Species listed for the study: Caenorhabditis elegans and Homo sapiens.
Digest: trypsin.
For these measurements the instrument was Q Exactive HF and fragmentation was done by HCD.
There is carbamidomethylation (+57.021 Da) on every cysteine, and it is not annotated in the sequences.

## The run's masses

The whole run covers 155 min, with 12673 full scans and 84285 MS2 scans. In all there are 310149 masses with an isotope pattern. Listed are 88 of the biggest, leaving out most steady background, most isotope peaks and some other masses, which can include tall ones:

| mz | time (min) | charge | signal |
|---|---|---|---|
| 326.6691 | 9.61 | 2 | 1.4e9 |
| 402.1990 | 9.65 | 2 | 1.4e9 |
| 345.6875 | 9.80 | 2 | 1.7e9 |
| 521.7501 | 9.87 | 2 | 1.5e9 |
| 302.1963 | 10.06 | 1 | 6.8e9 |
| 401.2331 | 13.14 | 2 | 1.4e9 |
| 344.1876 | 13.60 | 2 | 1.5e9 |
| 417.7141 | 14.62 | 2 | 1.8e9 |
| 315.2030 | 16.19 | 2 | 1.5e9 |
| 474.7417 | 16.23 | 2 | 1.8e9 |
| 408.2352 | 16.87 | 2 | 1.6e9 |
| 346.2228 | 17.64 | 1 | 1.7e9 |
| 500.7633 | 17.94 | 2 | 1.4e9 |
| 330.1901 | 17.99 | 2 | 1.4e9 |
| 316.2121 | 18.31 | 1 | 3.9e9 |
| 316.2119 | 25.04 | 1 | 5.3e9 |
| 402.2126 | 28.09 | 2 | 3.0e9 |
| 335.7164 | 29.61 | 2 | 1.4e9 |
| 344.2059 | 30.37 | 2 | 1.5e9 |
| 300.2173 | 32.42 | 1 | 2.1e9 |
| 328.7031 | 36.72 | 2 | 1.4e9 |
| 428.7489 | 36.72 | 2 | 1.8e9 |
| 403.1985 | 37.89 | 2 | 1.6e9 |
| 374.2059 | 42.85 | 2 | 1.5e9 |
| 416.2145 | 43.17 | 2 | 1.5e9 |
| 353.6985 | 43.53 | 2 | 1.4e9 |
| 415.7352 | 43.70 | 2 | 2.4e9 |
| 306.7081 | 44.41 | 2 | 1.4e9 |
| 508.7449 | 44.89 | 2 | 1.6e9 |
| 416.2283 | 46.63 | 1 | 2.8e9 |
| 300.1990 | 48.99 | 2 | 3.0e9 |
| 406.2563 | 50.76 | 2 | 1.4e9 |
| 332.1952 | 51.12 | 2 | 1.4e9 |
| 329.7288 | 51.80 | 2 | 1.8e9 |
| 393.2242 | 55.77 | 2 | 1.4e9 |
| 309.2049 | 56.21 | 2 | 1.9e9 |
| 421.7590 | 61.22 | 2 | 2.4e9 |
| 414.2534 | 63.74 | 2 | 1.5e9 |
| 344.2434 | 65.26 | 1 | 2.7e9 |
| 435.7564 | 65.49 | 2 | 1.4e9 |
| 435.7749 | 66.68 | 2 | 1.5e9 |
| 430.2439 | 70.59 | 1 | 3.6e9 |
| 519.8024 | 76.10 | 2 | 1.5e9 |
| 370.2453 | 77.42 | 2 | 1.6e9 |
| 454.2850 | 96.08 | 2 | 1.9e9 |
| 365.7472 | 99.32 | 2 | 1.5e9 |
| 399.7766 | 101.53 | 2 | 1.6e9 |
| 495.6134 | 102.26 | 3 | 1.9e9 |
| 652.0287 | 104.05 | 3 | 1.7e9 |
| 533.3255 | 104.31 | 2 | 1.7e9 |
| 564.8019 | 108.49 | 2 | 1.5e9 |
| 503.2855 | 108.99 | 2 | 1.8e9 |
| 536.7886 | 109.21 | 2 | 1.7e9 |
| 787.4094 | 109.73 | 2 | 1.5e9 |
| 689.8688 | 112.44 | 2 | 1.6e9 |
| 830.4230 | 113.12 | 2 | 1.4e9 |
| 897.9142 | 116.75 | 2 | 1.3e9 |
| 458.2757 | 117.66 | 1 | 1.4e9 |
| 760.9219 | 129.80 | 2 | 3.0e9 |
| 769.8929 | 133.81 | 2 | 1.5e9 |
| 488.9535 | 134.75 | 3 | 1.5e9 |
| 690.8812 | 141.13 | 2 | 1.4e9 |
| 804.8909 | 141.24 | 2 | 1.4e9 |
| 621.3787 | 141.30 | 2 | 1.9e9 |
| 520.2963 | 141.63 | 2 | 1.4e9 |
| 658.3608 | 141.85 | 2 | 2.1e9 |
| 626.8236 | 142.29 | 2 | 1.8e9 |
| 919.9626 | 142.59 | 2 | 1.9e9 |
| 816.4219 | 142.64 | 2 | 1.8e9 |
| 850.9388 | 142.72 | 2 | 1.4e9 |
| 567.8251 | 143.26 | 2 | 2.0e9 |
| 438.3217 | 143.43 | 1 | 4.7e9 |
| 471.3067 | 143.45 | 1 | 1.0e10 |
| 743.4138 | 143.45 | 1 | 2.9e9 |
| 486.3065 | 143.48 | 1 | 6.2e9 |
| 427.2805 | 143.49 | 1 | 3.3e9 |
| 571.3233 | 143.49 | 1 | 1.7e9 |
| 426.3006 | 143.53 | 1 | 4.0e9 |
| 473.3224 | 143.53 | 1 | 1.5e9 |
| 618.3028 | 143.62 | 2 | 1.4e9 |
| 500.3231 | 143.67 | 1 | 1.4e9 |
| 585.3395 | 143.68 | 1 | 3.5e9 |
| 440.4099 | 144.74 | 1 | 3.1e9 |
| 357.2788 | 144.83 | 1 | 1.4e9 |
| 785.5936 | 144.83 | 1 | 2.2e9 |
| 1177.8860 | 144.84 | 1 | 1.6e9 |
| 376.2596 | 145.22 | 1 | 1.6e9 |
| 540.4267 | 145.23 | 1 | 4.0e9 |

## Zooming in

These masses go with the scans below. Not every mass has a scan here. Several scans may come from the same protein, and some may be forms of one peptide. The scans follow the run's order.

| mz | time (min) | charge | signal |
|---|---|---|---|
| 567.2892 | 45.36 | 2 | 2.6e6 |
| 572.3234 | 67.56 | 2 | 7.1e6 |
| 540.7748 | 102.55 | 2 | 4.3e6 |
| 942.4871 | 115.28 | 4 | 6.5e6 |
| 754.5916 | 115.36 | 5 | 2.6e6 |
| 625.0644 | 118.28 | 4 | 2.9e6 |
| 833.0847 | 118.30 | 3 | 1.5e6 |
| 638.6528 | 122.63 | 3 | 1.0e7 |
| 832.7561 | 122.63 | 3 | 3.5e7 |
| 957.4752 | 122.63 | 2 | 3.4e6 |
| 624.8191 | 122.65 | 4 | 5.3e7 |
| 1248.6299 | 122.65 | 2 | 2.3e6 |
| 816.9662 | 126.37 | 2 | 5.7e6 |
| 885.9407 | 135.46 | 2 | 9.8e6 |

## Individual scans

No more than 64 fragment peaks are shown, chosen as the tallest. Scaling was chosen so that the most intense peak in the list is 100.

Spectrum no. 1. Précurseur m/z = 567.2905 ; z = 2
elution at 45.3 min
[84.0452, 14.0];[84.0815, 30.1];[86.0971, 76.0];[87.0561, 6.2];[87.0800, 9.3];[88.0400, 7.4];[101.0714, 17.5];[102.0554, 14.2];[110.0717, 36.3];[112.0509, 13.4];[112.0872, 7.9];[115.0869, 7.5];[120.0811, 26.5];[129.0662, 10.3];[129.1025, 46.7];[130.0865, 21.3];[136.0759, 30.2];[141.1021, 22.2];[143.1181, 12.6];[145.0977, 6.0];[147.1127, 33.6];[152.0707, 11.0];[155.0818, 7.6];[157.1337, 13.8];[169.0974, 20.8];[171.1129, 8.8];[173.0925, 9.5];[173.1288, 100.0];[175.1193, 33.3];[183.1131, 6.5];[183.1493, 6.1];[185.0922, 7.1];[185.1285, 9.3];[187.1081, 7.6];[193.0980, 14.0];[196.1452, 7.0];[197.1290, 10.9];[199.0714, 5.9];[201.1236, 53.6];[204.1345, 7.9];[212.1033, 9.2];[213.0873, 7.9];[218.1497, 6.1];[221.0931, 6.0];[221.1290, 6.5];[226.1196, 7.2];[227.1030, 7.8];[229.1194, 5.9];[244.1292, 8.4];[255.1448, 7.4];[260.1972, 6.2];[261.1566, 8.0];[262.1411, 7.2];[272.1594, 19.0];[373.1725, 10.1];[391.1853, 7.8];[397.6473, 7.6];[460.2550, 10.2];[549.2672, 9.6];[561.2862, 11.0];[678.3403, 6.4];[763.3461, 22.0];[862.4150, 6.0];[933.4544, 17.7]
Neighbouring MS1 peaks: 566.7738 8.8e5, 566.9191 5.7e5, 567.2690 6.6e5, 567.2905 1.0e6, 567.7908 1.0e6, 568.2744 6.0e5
Peak assignments: 84.05 = imm(E-H2O), 84.08 = imm(K-NH3), 86.10 = imm(L/I), 88.04 = imm(D), 102.06 = imm(E), 129.10 = y1-H2O, 130.09 = y1-NH3, 147.11 = y1, 173.13 = a2, 183.11 = b2-H2O, 201.12 = b2, 244.13 = y2-H2O, 262.14 = y2, 272.16 = b3, 373.17 = y3-H2O, 391.19 = y3, 561.29 = y5, 763.35 = y7, 862.42 = y8, 933.45 = y9
What it could be:
  TVAVSN(deam)GIEDK (98%)
From: Aminopeptidase (anp-1, Q22317)

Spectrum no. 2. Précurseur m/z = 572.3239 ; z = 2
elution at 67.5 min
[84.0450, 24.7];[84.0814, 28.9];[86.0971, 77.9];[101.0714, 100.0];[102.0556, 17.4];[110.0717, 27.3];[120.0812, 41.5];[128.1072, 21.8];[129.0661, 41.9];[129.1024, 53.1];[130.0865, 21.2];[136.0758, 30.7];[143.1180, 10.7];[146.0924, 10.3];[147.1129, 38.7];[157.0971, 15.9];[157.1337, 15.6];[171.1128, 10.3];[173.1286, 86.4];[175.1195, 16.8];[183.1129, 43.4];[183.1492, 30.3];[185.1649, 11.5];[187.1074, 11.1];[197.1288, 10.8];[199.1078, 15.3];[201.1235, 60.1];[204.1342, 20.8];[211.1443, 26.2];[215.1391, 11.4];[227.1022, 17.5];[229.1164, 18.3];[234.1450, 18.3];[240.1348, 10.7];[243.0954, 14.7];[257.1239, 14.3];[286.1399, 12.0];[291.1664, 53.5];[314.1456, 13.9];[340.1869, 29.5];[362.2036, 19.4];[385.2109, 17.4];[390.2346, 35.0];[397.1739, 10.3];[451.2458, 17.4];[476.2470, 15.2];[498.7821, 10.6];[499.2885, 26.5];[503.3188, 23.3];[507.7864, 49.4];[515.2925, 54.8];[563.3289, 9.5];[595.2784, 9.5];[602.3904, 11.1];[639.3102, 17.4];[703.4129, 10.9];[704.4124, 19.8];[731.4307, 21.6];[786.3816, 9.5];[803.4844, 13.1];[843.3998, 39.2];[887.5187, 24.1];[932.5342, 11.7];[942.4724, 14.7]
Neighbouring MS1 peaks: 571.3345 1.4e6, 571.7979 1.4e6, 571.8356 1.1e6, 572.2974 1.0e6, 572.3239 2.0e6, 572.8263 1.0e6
Peak assignments: 84.05 = imm(E-H2O), 84.08 = imm(K-NH3), 86.10 = imm(L/I), 101.07 = a2, 102.06 = imm(E), 129.07 = b2, 129.10 = y1-H2O, 130.09 = y1-NH3, 147.11 = y1, 187.11 = y2-NH3, 204.13 = y2, 257.12 = b3, 286.14 = internal-GVE, 291.17 = y3, 314.15 = b4, 385.21 = internal-GVEV, 390.23 = y4, 499.29 = y10-H2O²⁺, 503.32 = y5, 602.39 = y6, 731.43 = y7, 887.52 = y9
What it could be:
  GAQGVEVIVSGK (99%)
From: Small ribosomal subunit protein uS3 (rps-3, P48152)

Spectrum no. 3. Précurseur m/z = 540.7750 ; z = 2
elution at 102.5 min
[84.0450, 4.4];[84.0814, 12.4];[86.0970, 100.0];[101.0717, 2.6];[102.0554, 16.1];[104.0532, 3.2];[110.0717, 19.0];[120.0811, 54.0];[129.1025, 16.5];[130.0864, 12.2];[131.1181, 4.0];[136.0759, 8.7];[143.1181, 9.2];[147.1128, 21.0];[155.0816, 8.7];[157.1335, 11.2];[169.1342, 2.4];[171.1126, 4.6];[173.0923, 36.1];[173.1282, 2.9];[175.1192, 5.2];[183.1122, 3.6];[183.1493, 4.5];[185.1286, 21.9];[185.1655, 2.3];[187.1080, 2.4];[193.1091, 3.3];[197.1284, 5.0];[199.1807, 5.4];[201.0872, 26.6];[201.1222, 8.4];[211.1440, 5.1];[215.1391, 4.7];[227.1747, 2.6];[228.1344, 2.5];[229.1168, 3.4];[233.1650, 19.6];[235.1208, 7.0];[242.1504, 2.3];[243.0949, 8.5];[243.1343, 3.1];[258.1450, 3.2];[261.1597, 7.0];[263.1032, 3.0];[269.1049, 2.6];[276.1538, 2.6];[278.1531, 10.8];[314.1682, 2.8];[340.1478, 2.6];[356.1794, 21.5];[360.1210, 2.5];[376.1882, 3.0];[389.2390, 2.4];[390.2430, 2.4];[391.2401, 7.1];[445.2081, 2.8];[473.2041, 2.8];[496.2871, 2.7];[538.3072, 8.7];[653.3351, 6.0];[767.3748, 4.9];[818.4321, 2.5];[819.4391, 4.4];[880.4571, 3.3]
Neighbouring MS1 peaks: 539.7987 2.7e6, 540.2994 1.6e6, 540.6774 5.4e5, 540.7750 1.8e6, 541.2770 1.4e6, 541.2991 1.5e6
Peak assignments: 84.05 = imm(E-H2O), 84.08 = imm(K-NH3), 86.10 = imm(L/I), 102.06 = imm(E), 104.05 = imm(M), 120.08 = imm(F), 129.10 = y1-H2O, 130.09 = y1-NH3, 147.11 = y1, 173.09 = a2, 201.09 = b2, 215.14 = internal-EL-CO, 228.13 = internal-LN, 233.17 = internal-FL-CO, 243.13 = internal-EL, 261.16 = internal-FL, 263.10 = internal-N(deam)F, 278.15 = y2, 314.17 = b3, 376.19 = internal-N(deam)FL, 391.24 = y3, 538.31 = y4, 653.34 = y5, 767.37 = y6, 880.46 = y7
What it could be:
  AELNN(deam)FLMK (95%)
From: Small ribosomal subunit protein uS3 (rps-3, P48152)

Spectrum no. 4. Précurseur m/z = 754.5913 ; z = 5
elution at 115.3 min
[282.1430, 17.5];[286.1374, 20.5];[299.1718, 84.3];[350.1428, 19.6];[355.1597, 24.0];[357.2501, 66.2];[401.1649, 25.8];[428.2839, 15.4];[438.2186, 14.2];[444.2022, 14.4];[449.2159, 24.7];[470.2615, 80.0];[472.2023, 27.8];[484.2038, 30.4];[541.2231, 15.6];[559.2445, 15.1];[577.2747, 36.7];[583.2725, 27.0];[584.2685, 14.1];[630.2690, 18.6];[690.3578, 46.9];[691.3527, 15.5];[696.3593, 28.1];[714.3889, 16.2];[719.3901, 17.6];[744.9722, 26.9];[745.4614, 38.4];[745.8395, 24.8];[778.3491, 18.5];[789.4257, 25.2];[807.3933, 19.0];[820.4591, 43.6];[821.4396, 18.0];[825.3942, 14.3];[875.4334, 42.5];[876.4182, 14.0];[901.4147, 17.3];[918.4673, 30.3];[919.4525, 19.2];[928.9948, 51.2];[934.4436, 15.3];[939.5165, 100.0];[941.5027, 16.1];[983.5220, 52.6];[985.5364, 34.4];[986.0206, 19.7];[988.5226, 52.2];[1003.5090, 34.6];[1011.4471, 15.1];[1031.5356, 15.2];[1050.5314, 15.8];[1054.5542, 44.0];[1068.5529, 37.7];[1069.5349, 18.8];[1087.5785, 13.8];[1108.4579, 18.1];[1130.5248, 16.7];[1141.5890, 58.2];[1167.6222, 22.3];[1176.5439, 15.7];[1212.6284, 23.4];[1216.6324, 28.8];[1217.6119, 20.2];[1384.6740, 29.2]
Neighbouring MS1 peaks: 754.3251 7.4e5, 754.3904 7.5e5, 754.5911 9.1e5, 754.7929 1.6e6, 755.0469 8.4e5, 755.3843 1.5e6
Peak assignments: 299.17 = internal-NAL, 355.16 = internal-EPQ, 357.25 = y3, 449.22 = internal-PDHV, 470.26 = y8²⁺, 484.20 = internal-EPQE, 577.27 = internal-PDHVQ, 583.27 = internal-PQEEV, 690.36 = internal-PDHVQI, 696.36 = internal-PQEEVL, 928.99 = y16²⁺, 939.52 = y8, 985.54 = y17²⁺, 1068.55 = y9, 1167.62 = y10
What it could be:
  IM(ox)LPYDPRGQN(deam)GPRNALPDHVQIVEPQEEVLPK with an M+2 precursor (45%)
  IM(ox)LPYDPRGQNGPRN(deam)ALPDHVQIVEPQEEVLPK with an M+2 precursor (10%)
From: Small ribosomal subunit protein uS3 (rps-3, P48152), if the peptide is right

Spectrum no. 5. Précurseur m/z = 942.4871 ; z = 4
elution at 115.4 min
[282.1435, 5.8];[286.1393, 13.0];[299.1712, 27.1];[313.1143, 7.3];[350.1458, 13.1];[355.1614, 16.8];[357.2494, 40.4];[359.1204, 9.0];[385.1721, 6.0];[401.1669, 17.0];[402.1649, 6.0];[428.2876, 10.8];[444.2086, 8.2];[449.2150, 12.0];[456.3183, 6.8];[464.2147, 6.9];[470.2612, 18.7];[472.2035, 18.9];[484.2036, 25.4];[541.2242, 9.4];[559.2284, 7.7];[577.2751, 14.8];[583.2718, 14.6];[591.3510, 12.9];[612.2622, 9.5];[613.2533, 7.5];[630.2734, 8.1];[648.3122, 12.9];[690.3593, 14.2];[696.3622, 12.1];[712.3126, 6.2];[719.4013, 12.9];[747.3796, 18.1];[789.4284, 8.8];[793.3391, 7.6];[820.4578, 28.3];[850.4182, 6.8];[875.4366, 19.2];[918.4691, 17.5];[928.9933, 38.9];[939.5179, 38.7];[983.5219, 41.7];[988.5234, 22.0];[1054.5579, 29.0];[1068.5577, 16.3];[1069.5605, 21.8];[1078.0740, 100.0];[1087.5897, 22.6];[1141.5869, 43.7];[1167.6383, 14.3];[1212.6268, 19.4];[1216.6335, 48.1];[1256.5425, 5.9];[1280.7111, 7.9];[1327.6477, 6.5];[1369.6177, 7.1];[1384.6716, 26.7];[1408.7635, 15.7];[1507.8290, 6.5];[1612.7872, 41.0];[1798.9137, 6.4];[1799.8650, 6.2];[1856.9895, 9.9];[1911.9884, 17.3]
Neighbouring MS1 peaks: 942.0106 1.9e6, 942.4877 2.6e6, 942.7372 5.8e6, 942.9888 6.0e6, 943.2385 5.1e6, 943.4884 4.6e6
Peak assignments: 299.17 = internal-NAL, 350.15 = internal-PDH, 355.16 = internal-EPQ, 357.25 = y3, 449.22 = internal-PDHV, 456.32 = y4, 470.26 = y8²⁺, 484.20 = internal-EPQE, 577.28 = internal-PDHVQ, 583.27 = internal-PQEEV, 690.36 = internal-PDHVQI, 928.99 = y16²⁺, 939.52 = y8, 1068.56 = y9, 1069.56 = y19-NH3²⁺, 1078.07 = y19²⁺, 1167.64 = y10, 1280.71 = y11, 1408.76 = y12, 1507.83 = y13, 1612.79 = b14, 1856.99 = y16
What it could be:
  IM(ox)LPYDPRGQN(deam)GPRNALPDHVQIVEPQEEVLPK (75%)
  IM(ox)LPYDPRGQNGPRN(deam)ALPDHVQIVEPQEEVLPK (10%)
From: Small ribosomal subunit protein uS3 (rps-3, P48152)

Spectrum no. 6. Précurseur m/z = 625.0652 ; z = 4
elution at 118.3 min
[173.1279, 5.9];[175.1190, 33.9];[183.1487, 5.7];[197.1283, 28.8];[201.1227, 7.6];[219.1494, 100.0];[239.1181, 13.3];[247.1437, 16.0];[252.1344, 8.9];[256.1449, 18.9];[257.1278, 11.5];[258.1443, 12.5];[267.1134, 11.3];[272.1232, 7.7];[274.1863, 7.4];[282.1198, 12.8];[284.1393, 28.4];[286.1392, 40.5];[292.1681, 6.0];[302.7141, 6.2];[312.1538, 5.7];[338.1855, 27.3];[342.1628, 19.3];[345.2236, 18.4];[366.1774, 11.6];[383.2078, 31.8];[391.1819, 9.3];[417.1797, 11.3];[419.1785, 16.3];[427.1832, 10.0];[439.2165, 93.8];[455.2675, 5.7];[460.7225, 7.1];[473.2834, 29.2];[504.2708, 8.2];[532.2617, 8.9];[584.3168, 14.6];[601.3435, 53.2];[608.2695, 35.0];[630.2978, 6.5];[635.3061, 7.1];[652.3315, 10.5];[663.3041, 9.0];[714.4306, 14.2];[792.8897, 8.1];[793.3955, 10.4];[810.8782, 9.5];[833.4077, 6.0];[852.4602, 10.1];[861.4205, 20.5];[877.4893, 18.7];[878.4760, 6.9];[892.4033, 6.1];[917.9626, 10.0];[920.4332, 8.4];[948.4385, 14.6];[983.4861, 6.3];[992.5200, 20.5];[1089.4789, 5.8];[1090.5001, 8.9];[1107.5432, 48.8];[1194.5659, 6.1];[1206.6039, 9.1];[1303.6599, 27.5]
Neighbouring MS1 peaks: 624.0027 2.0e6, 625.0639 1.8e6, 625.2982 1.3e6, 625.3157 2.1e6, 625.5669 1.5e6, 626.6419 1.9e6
Peak assignments: 175.12 = y1, 197.13 = internal-PV, 219.15 = a2, 247.14 = b2, 272.12 = internal-VDG, 274.19 = y2, 282.12 = internal-HSG, 286.14 = internal-DGL, 312.15 = internal-PVN(deam), 345.22 = y3, 417.18 = internal-DGLM, 419.18 = internal-HSGH, 427.18 = internal-PVN(deam)D, 473.28 = y4, 584.32 = y5-NH3, 601.34 = y5, 652.33 = y11²⁺, 714.43 = y6, 792.89 = y14²⁺, 793.40 = y14²⁺ 13C, 810.88 = b15²⁺, 861.42 = y15²⁺, 877.49 = y7, 892.40 = b16²⁺, 917.96 = y16²⁺, 983.49 = y17²⁺, 992.52 = y8, 1090.50 = y9-NH3, 1107.54 = y9, 1194.57 = b11, 1206.60 = y10, 1303.66 = y11
What it could be:
  FVDGLMIHSGHPVN(deam)DYIQQAVR (99%)
From: Small ribosomal subunit protein uS3 (rps-3, P48152)

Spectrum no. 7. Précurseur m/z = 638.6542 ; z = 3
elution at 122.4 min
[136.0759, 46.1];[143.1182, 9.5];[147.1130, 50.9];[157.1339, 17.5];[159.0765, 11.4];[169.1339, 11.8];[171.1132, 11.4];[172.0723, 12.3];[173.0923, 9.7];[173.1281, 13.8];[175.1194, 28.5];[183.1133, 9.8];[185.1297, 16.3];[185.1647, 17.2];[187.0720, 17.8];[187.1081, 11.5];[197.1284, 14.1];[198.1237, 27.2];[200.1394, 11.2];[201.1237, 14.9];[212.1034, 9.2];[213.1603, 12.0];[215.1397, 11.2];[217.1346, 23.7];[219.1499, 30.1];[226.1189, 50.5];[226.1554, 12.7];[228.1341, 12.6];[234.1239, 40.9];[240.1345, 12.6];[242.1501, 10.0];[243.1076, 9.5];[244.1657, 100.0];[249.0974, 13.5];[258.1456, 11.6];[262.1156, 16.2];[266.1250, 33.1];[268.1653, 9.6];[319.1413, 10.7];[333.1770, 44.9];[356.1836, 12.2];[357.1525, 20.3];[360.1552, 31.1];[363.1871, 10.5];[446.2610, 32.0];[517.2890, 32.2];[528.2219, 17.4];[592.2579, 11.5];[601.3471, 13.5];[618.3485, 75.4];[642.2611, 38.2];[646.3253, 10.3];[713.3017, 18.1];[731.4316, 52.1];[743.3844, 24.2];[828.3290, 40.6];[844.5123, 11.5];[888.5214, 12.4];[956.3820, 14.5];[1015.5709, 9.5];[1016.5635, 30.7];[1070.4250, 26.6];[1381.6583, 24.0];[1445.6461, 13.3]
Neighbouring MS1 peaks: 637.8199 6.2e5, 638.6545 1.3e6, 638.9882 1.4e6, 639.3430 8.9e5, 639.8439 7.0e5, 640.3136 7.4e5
Peak assignments: 147.11 = y1, 242.15 = internal-ALG, 243.11 = internal-AGN, 249.10 = b2-NH3, 258.15 = y2-H2O, 266.13 = b2, 333.18 = y3, 357.15 = b6²⁺, 446.26 = y4, 517.29 = y5, 528.22 = b4, 592.26 = b11²⁺, 618.35 = y6, 642.26 = b5, 713.30 = b6, 731.43 = y7, 828.33 = b7, 844.51 = y8, 956.38 = b9, 1015.57 = y10, 1070.43 = b10
What it could be:
  HQFDNADAGNLLTALGEK (99%)
From: Aminopeptidase (anp-1, Q22317)

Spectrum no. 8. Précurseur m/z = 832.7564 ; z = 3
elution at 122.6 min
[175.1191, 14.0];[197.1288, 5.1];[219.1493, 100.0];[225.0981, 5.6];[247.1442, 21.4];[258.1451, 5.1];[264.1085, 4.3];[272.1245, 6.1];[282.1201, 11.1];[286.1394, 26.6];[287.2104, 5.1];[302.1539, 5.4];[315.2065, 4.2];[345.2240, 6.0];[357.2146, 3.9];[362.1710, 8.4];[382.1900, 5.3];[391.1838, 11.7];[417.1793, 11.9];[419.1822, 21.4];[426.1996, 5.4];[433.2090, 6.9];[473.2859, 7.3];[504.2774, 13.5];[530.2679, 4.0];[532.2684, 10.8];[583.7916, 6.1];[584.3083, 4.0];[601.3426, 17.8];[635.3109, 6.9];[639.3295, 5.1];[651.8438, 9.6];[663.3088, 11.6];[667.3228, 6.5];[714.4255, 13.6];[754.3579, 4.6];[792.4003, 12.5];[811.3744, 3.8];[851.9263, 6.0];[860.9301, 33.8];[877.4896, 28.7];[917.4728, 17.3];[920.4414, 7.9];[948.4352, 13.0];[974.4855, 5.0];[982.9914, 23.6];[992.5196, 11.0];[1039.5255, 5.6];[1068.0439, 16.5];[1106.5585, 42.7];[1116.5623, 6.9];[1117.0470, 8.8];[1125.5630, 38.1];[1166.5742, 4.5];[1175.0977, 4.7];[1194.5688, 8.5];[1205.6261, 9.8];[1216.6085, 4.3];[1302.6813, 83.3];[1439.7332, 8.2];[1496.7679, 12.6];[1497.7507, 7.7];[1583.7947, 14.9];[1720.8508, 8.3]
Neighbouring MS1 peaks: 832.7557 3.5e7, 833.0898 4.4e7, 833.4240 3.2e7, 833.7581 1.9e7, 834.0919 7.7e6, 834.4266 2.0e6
Compared with scan 6, this peptide measures about 0.98 Da lighter. Shared peaks include that scan's b11, y1, y3, y4, y5, y6, y7 and y8. Moved by the same mass, divided by the ion's charge: that scan's y9 to 1106.56, y10 to 1205.63, y11 to 1302.68, y11²⁺ to 651.84, y14²⁺ to 792.40.
Peak assignments: 175.12 = y1, 197.13 = internal-PV, 219.15 = a2, 225.10 = internal-HS, 247.14 = b2, 264.11 = internal-HSG-H2O, 272.12 = internal-VDG, 282.12 = internal-HSG, 286.14 = internal-DGL, 302.15 = internal-GLM, 345.22 = y3, 362.17 = b3, 382.19 = internal-MIH, 417.18 = internal-DGLM, 419.18 = internal-HSGH, 426.20 = internal-PVND, 473.29 = y4, 601.34 = y5, 651.84 = y11²⁺, 714.43 = y6, 792.40 = y14²⁺, 851.93 = y15-H2O²⁺, 860.93 = y15²⁺, 877.49 = y7, 917.47 = y16²⁺, 974.49 = y17-NH3²⁺, 982.99 = y17²⁺, 992.52 = y8, 1039.53 = y18²⁺, 1068.04 = y19²⁺, 1106.56 = y9, 1116.56 = y20-H2O²⁺, 1117.05 = y20-NH3²⁺, 1125.56 = y20²⁺, 1166.57 = y21-NH3²⁺, 1175.10 = y21²⁺, 1194.57 = b11, 1205.63 = y10, 1302.68 = y11, 1439.73 = y12, 1496.77 = y13, 1583.79 = y14, 1720.85 = y15
What it could be:
  FVDGLMIHSGHPVNDYIQQAVR (99%)
From: Small ribosomal subunit protein uS3 (rps-3, P48152)

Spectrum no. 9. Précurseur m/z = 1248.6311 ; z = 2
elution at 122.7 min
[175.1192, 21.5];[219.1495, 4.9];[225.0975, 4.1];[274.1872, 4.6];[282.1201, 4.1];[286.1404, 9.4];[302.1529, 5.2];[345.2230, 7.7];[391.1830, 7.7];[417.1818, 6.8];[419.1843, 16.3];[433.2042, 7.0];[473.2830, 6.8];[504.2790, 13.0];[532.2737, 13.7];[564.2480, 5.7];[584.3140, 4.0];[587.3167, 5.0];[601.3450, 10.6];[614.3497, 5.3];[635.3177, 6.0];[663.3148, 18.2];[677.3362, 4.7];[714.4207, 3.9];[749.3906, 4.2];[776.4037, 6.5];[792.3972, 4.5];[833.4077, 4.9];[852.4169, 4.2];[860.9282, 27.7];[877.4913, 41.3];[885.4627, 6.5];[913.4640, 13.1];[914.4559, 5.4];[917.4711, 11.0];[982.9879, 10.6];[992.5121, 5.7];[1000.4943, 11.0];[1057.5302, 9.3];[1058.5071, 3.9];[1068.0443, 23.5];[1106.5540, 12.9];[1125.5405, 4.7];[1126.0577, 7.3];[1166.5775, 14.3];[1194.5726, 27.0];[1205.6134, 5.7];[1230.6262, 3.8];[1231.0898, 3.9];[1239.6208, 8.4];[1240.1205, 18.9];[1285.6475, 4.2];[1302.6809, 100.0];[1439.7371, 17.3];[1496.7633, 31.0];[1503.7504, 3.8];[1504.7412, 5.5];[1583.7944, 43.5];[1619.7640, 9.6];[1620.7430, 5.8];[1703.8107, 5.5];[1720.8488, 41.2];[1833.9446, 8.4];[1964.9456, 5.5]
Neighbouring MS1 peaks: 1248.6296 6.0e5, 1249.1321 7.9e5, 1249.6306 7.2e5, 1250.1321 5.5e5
Same neutral mass as scan 8, in a different charge state and at about the same time. Shared peaks include scan 8's y14, y14²⁺, y15, y15²⁺, y16²⁺, y17²⁺, y19²⁺ and y20²⁺.
Peak assignments: 175.12 = y1, 219.15 = a2, 225.10 = internal-HS, 274.19 = y2, 282.12 = internal-HSG, 286.14 = internal-DGL, 302.15 = internal-GLM, 345.22 = y3, 417.18 = internal-DGLM, 419.18 = b4, 473.28 = y4, 504.28 = a5, 532.27 = b5, 584.31 = y5-NH3, 601.35 = y5, 635.32 = a6, 663.31 = b6, 714.42 = y6, 776.40 = b7, 792.40 = y14²⁺, 852.42 = y15-NH3²⁺, 860.93 = y15²⁺, 877.49 = y7, 885.46 = a8, 913.46 = b8, 917.47 = y16²⁺, 982.99 = y17²⁺, 992.51 = y8, 1000.49 = b9, 1057.53 = b10, 1068.04 = y19²⁺, 1106.55 = y9, 1125.54 = y20²⁺, 1166.58 = y21-NH3²⁺, 1194.57 = b11, 1205.61 = y10, 1239.62 = p-H2O²⁺, 1240.12 = p-NH3²⁺, 1285.65 = y11-NH3, 1302.68 = y11, 1439.74 = y12, 1496.76 = y13, 1504.74 = b14, 1583.79 = y14, 1619.76 = b15, 1703.81 = y15-NH3, 1720.85 = y15, 1833.94 = y16, 1964.95 = y17
What it could be:
  FVDGLMIHSGHPVNDYIQQAVR (99%)
From: Small ribosomal subunit protein uS3 (rps-3, P48152)

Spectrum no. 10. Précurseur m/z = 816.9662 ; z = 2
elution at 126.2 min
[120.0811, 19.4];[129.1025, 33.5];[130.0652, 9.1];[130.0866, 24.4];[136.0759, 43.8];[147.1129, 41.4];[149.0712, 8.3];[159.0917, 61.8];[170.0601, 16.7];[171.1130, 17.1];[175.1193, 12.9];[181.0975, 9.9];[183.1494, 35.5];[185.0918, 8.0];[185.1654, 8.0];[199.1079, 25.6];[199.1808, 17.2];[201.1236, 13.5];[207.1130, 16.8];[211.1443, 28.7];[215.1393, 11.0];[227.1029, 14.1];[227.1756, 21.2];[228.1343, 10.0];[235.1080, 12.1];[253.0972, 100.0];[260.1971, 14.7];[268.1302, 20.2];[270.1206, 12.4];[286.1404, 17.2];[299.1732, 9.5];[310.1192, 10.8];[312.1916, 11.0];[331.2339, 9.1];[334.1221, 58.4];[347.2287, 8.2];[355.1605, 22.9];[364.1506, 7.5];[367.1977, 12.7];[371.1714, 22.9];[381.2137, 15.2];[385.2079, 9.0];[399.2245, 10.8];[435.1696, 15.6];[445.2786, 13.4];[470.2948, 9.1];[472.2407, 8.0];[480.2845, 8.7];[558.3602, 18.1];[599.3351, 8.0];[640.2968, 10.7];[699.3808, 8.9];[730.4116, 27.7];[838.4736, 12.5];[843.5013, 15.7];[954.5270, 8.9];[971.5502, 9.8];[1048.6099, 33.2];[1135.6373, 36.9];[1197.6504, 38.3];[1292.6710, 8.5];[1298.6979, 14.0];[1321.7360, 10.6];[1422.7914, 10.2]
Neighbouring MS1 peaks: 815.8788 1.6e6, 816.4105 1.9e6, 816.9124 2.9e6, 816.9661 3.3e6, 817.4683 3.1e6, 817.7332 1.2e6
Peak assignments: 129.10 = y1-H2O, 130.09 = y1-NH3, 136.08 = imm(Y), 147.11 = y1, 183.15 = a2, 211.14 = b2, 268.13 = internal-PTS-H2O, 286.14 = internal-PTS, 312.19 = b3, 347.23 = y3, 381.21 = b4-H2O, 385.21 = internal-PTSV, 399.22 = b4, 472.24 = internal-PTSVS, 480.28 = b5-H2O, 838.47 = y7, 1048.61 = y9, 1135.64 = y10, 1321.74 = y12, 1422.79 = y13
What it could be:
  LPTSVSPISYQLTVK (99%)
From: Aminopeptidase (anp-1, Q22317)

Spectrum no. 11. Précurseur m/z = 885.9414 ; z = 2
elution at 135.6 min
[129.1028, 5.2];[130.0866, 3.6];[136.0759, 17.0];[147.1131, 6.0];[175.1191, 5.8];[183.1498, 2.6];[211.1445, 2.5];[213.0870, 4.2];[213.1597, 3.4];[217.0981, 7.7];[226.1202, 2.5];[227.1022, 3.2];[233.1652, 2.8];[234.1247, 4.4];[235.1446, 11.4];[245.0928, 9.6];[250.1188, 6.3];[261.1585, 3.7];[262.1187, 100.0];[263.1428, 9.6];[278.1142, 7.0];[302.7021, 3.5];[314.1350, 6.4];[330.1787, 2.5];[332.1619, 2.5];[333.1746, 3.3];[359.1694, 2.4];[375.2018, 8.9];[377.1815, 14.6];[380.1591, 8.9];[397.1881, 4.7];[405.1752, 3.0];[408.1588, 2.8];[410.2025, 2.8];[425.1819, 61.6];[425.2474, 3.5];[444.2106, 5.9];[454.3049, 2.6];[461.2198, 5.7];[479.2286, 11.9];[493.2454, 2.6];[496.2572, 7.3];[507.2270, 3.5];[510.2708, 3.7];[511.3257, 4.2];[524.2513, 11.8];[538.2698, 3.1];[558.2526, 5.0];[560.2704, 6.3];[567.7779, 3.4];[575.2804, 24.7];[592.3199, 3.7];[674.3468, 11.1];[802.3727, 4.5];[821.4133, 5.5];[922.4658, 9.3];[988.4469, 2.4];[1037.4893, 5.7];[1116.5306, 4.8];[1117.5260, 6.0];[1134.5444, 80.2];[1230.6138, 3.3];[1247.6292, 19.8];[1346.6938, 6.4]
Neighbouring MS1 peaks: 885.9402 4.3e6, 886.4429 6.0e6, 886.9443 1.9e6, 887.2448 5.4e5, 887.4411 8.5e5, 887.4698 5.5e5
Peak assignments: 129.10 = y1-H2O, 130.09 = y1-NH3, 136.08 = imm(Y), 147.11 = y1, 183.15 = internal-LP-CO, 211.14 = internal-LP, 213.09 = internal-PD, 213.16 = internal-VL, 234.12 = a2, 245.09 = b2-NH3, 250.12 = internal-NY-CO, 262.12 = b2, 278.11 = internal-NY, 314.14 = internal-PDT, 333.17 = y3, 377.18 = internal-NYV, 397.19 = a3, 408.16 = b3-NH3, 425.18 = b3, 444.21 = y4-NH3, 496.26 = a4, 507.23 = b4-NH3, 524.25 = b4, 558.25 = y5-NH3, 560.27 = internal-PDTFV, 567.78 = y10²⁺, 575.28 = y5, 674.35 = y6, 821.41 = y7, 922.47 = y8, 1037.49 = y9, 1116.53 = y10-H2O, 1117.53 = y10-NH3, 1134.54 = y10, 1247.63 = y11, 1346.69 = y12
What it could be:
  FNYVLPDTFVNQGEK (99%)
From: Transthyretin-like family protein (ttr-47, O61977)

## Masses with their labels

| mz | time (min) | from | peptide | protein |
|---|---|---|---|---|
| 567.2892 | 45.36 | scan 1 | TVAVSN(deam)GIEDK | anp-1 |
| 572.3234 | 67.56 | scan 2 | GAQGVEVIVSGK | rps-3 |
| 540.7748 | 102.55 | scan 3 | AELNN(deam)FLMK | rps-3 |
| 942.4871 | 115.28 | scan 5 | IM(ox)LPYDPRGQN(deam)GPRNALPDHVQIVEPQEEVLPK (uncertain) | rps-3 |
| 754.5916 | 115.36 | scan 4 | IM(ox)LPYDPRGQN(deam)GPRNALPDHVQIVEPQEEVLPK with an M+2 precursor (only a guess) | rps-3, if the peptide is right |
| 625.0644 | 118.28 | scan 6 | FVDGLMIHSGHPVN(deam)DYIQQAVR | rps-3 |
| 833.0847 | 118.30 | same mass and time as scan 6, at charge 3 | FVDGLMIHSGHPVN(deam)DYIQQAVR | rps-3 |
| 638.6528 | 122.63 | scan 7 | HQFDNADAGNLLTALGEK | anp-1 |
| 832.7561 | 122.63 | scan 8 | FVDGLMIHSGHPVNDYIQQAVR | rps-3 |
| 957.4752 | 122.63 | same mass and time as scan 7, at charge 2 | HQFDNADAGNLLTALGEK | anp-1 |
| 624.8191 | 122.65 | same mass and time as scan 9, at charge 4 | FVDGLMIHSGHPVNDYIQQAVR | rps-3 |
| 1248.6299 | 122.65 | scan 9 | FVDGLMIHSGHPVNDYIQQAVR | rps-3 |
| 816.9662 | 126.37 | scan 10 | LPTSVSPISYQLTVK | anp-1 |
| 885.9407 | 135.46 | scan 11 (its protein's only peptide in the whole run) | FNYVLPDTFVNQGEK | ttr-47 (rests on one peptide) |

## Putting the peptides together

- Scans 1, 7 and 10: 3 peptides of Aminopeptidase (anp-1, Q22317). These scans cover residues 86-100, 256-266 and 513-530 of its 988 residues.
- Scans 2, 3, 5, 6, 8 and 9: 4 peptides of Small ribosomal subunit protein uS3 (rps-3, P48152). These scans cover residues 21-29, 132-143, 154-175 and 190-222 of its 247 residues. Scan 4 may belong here too.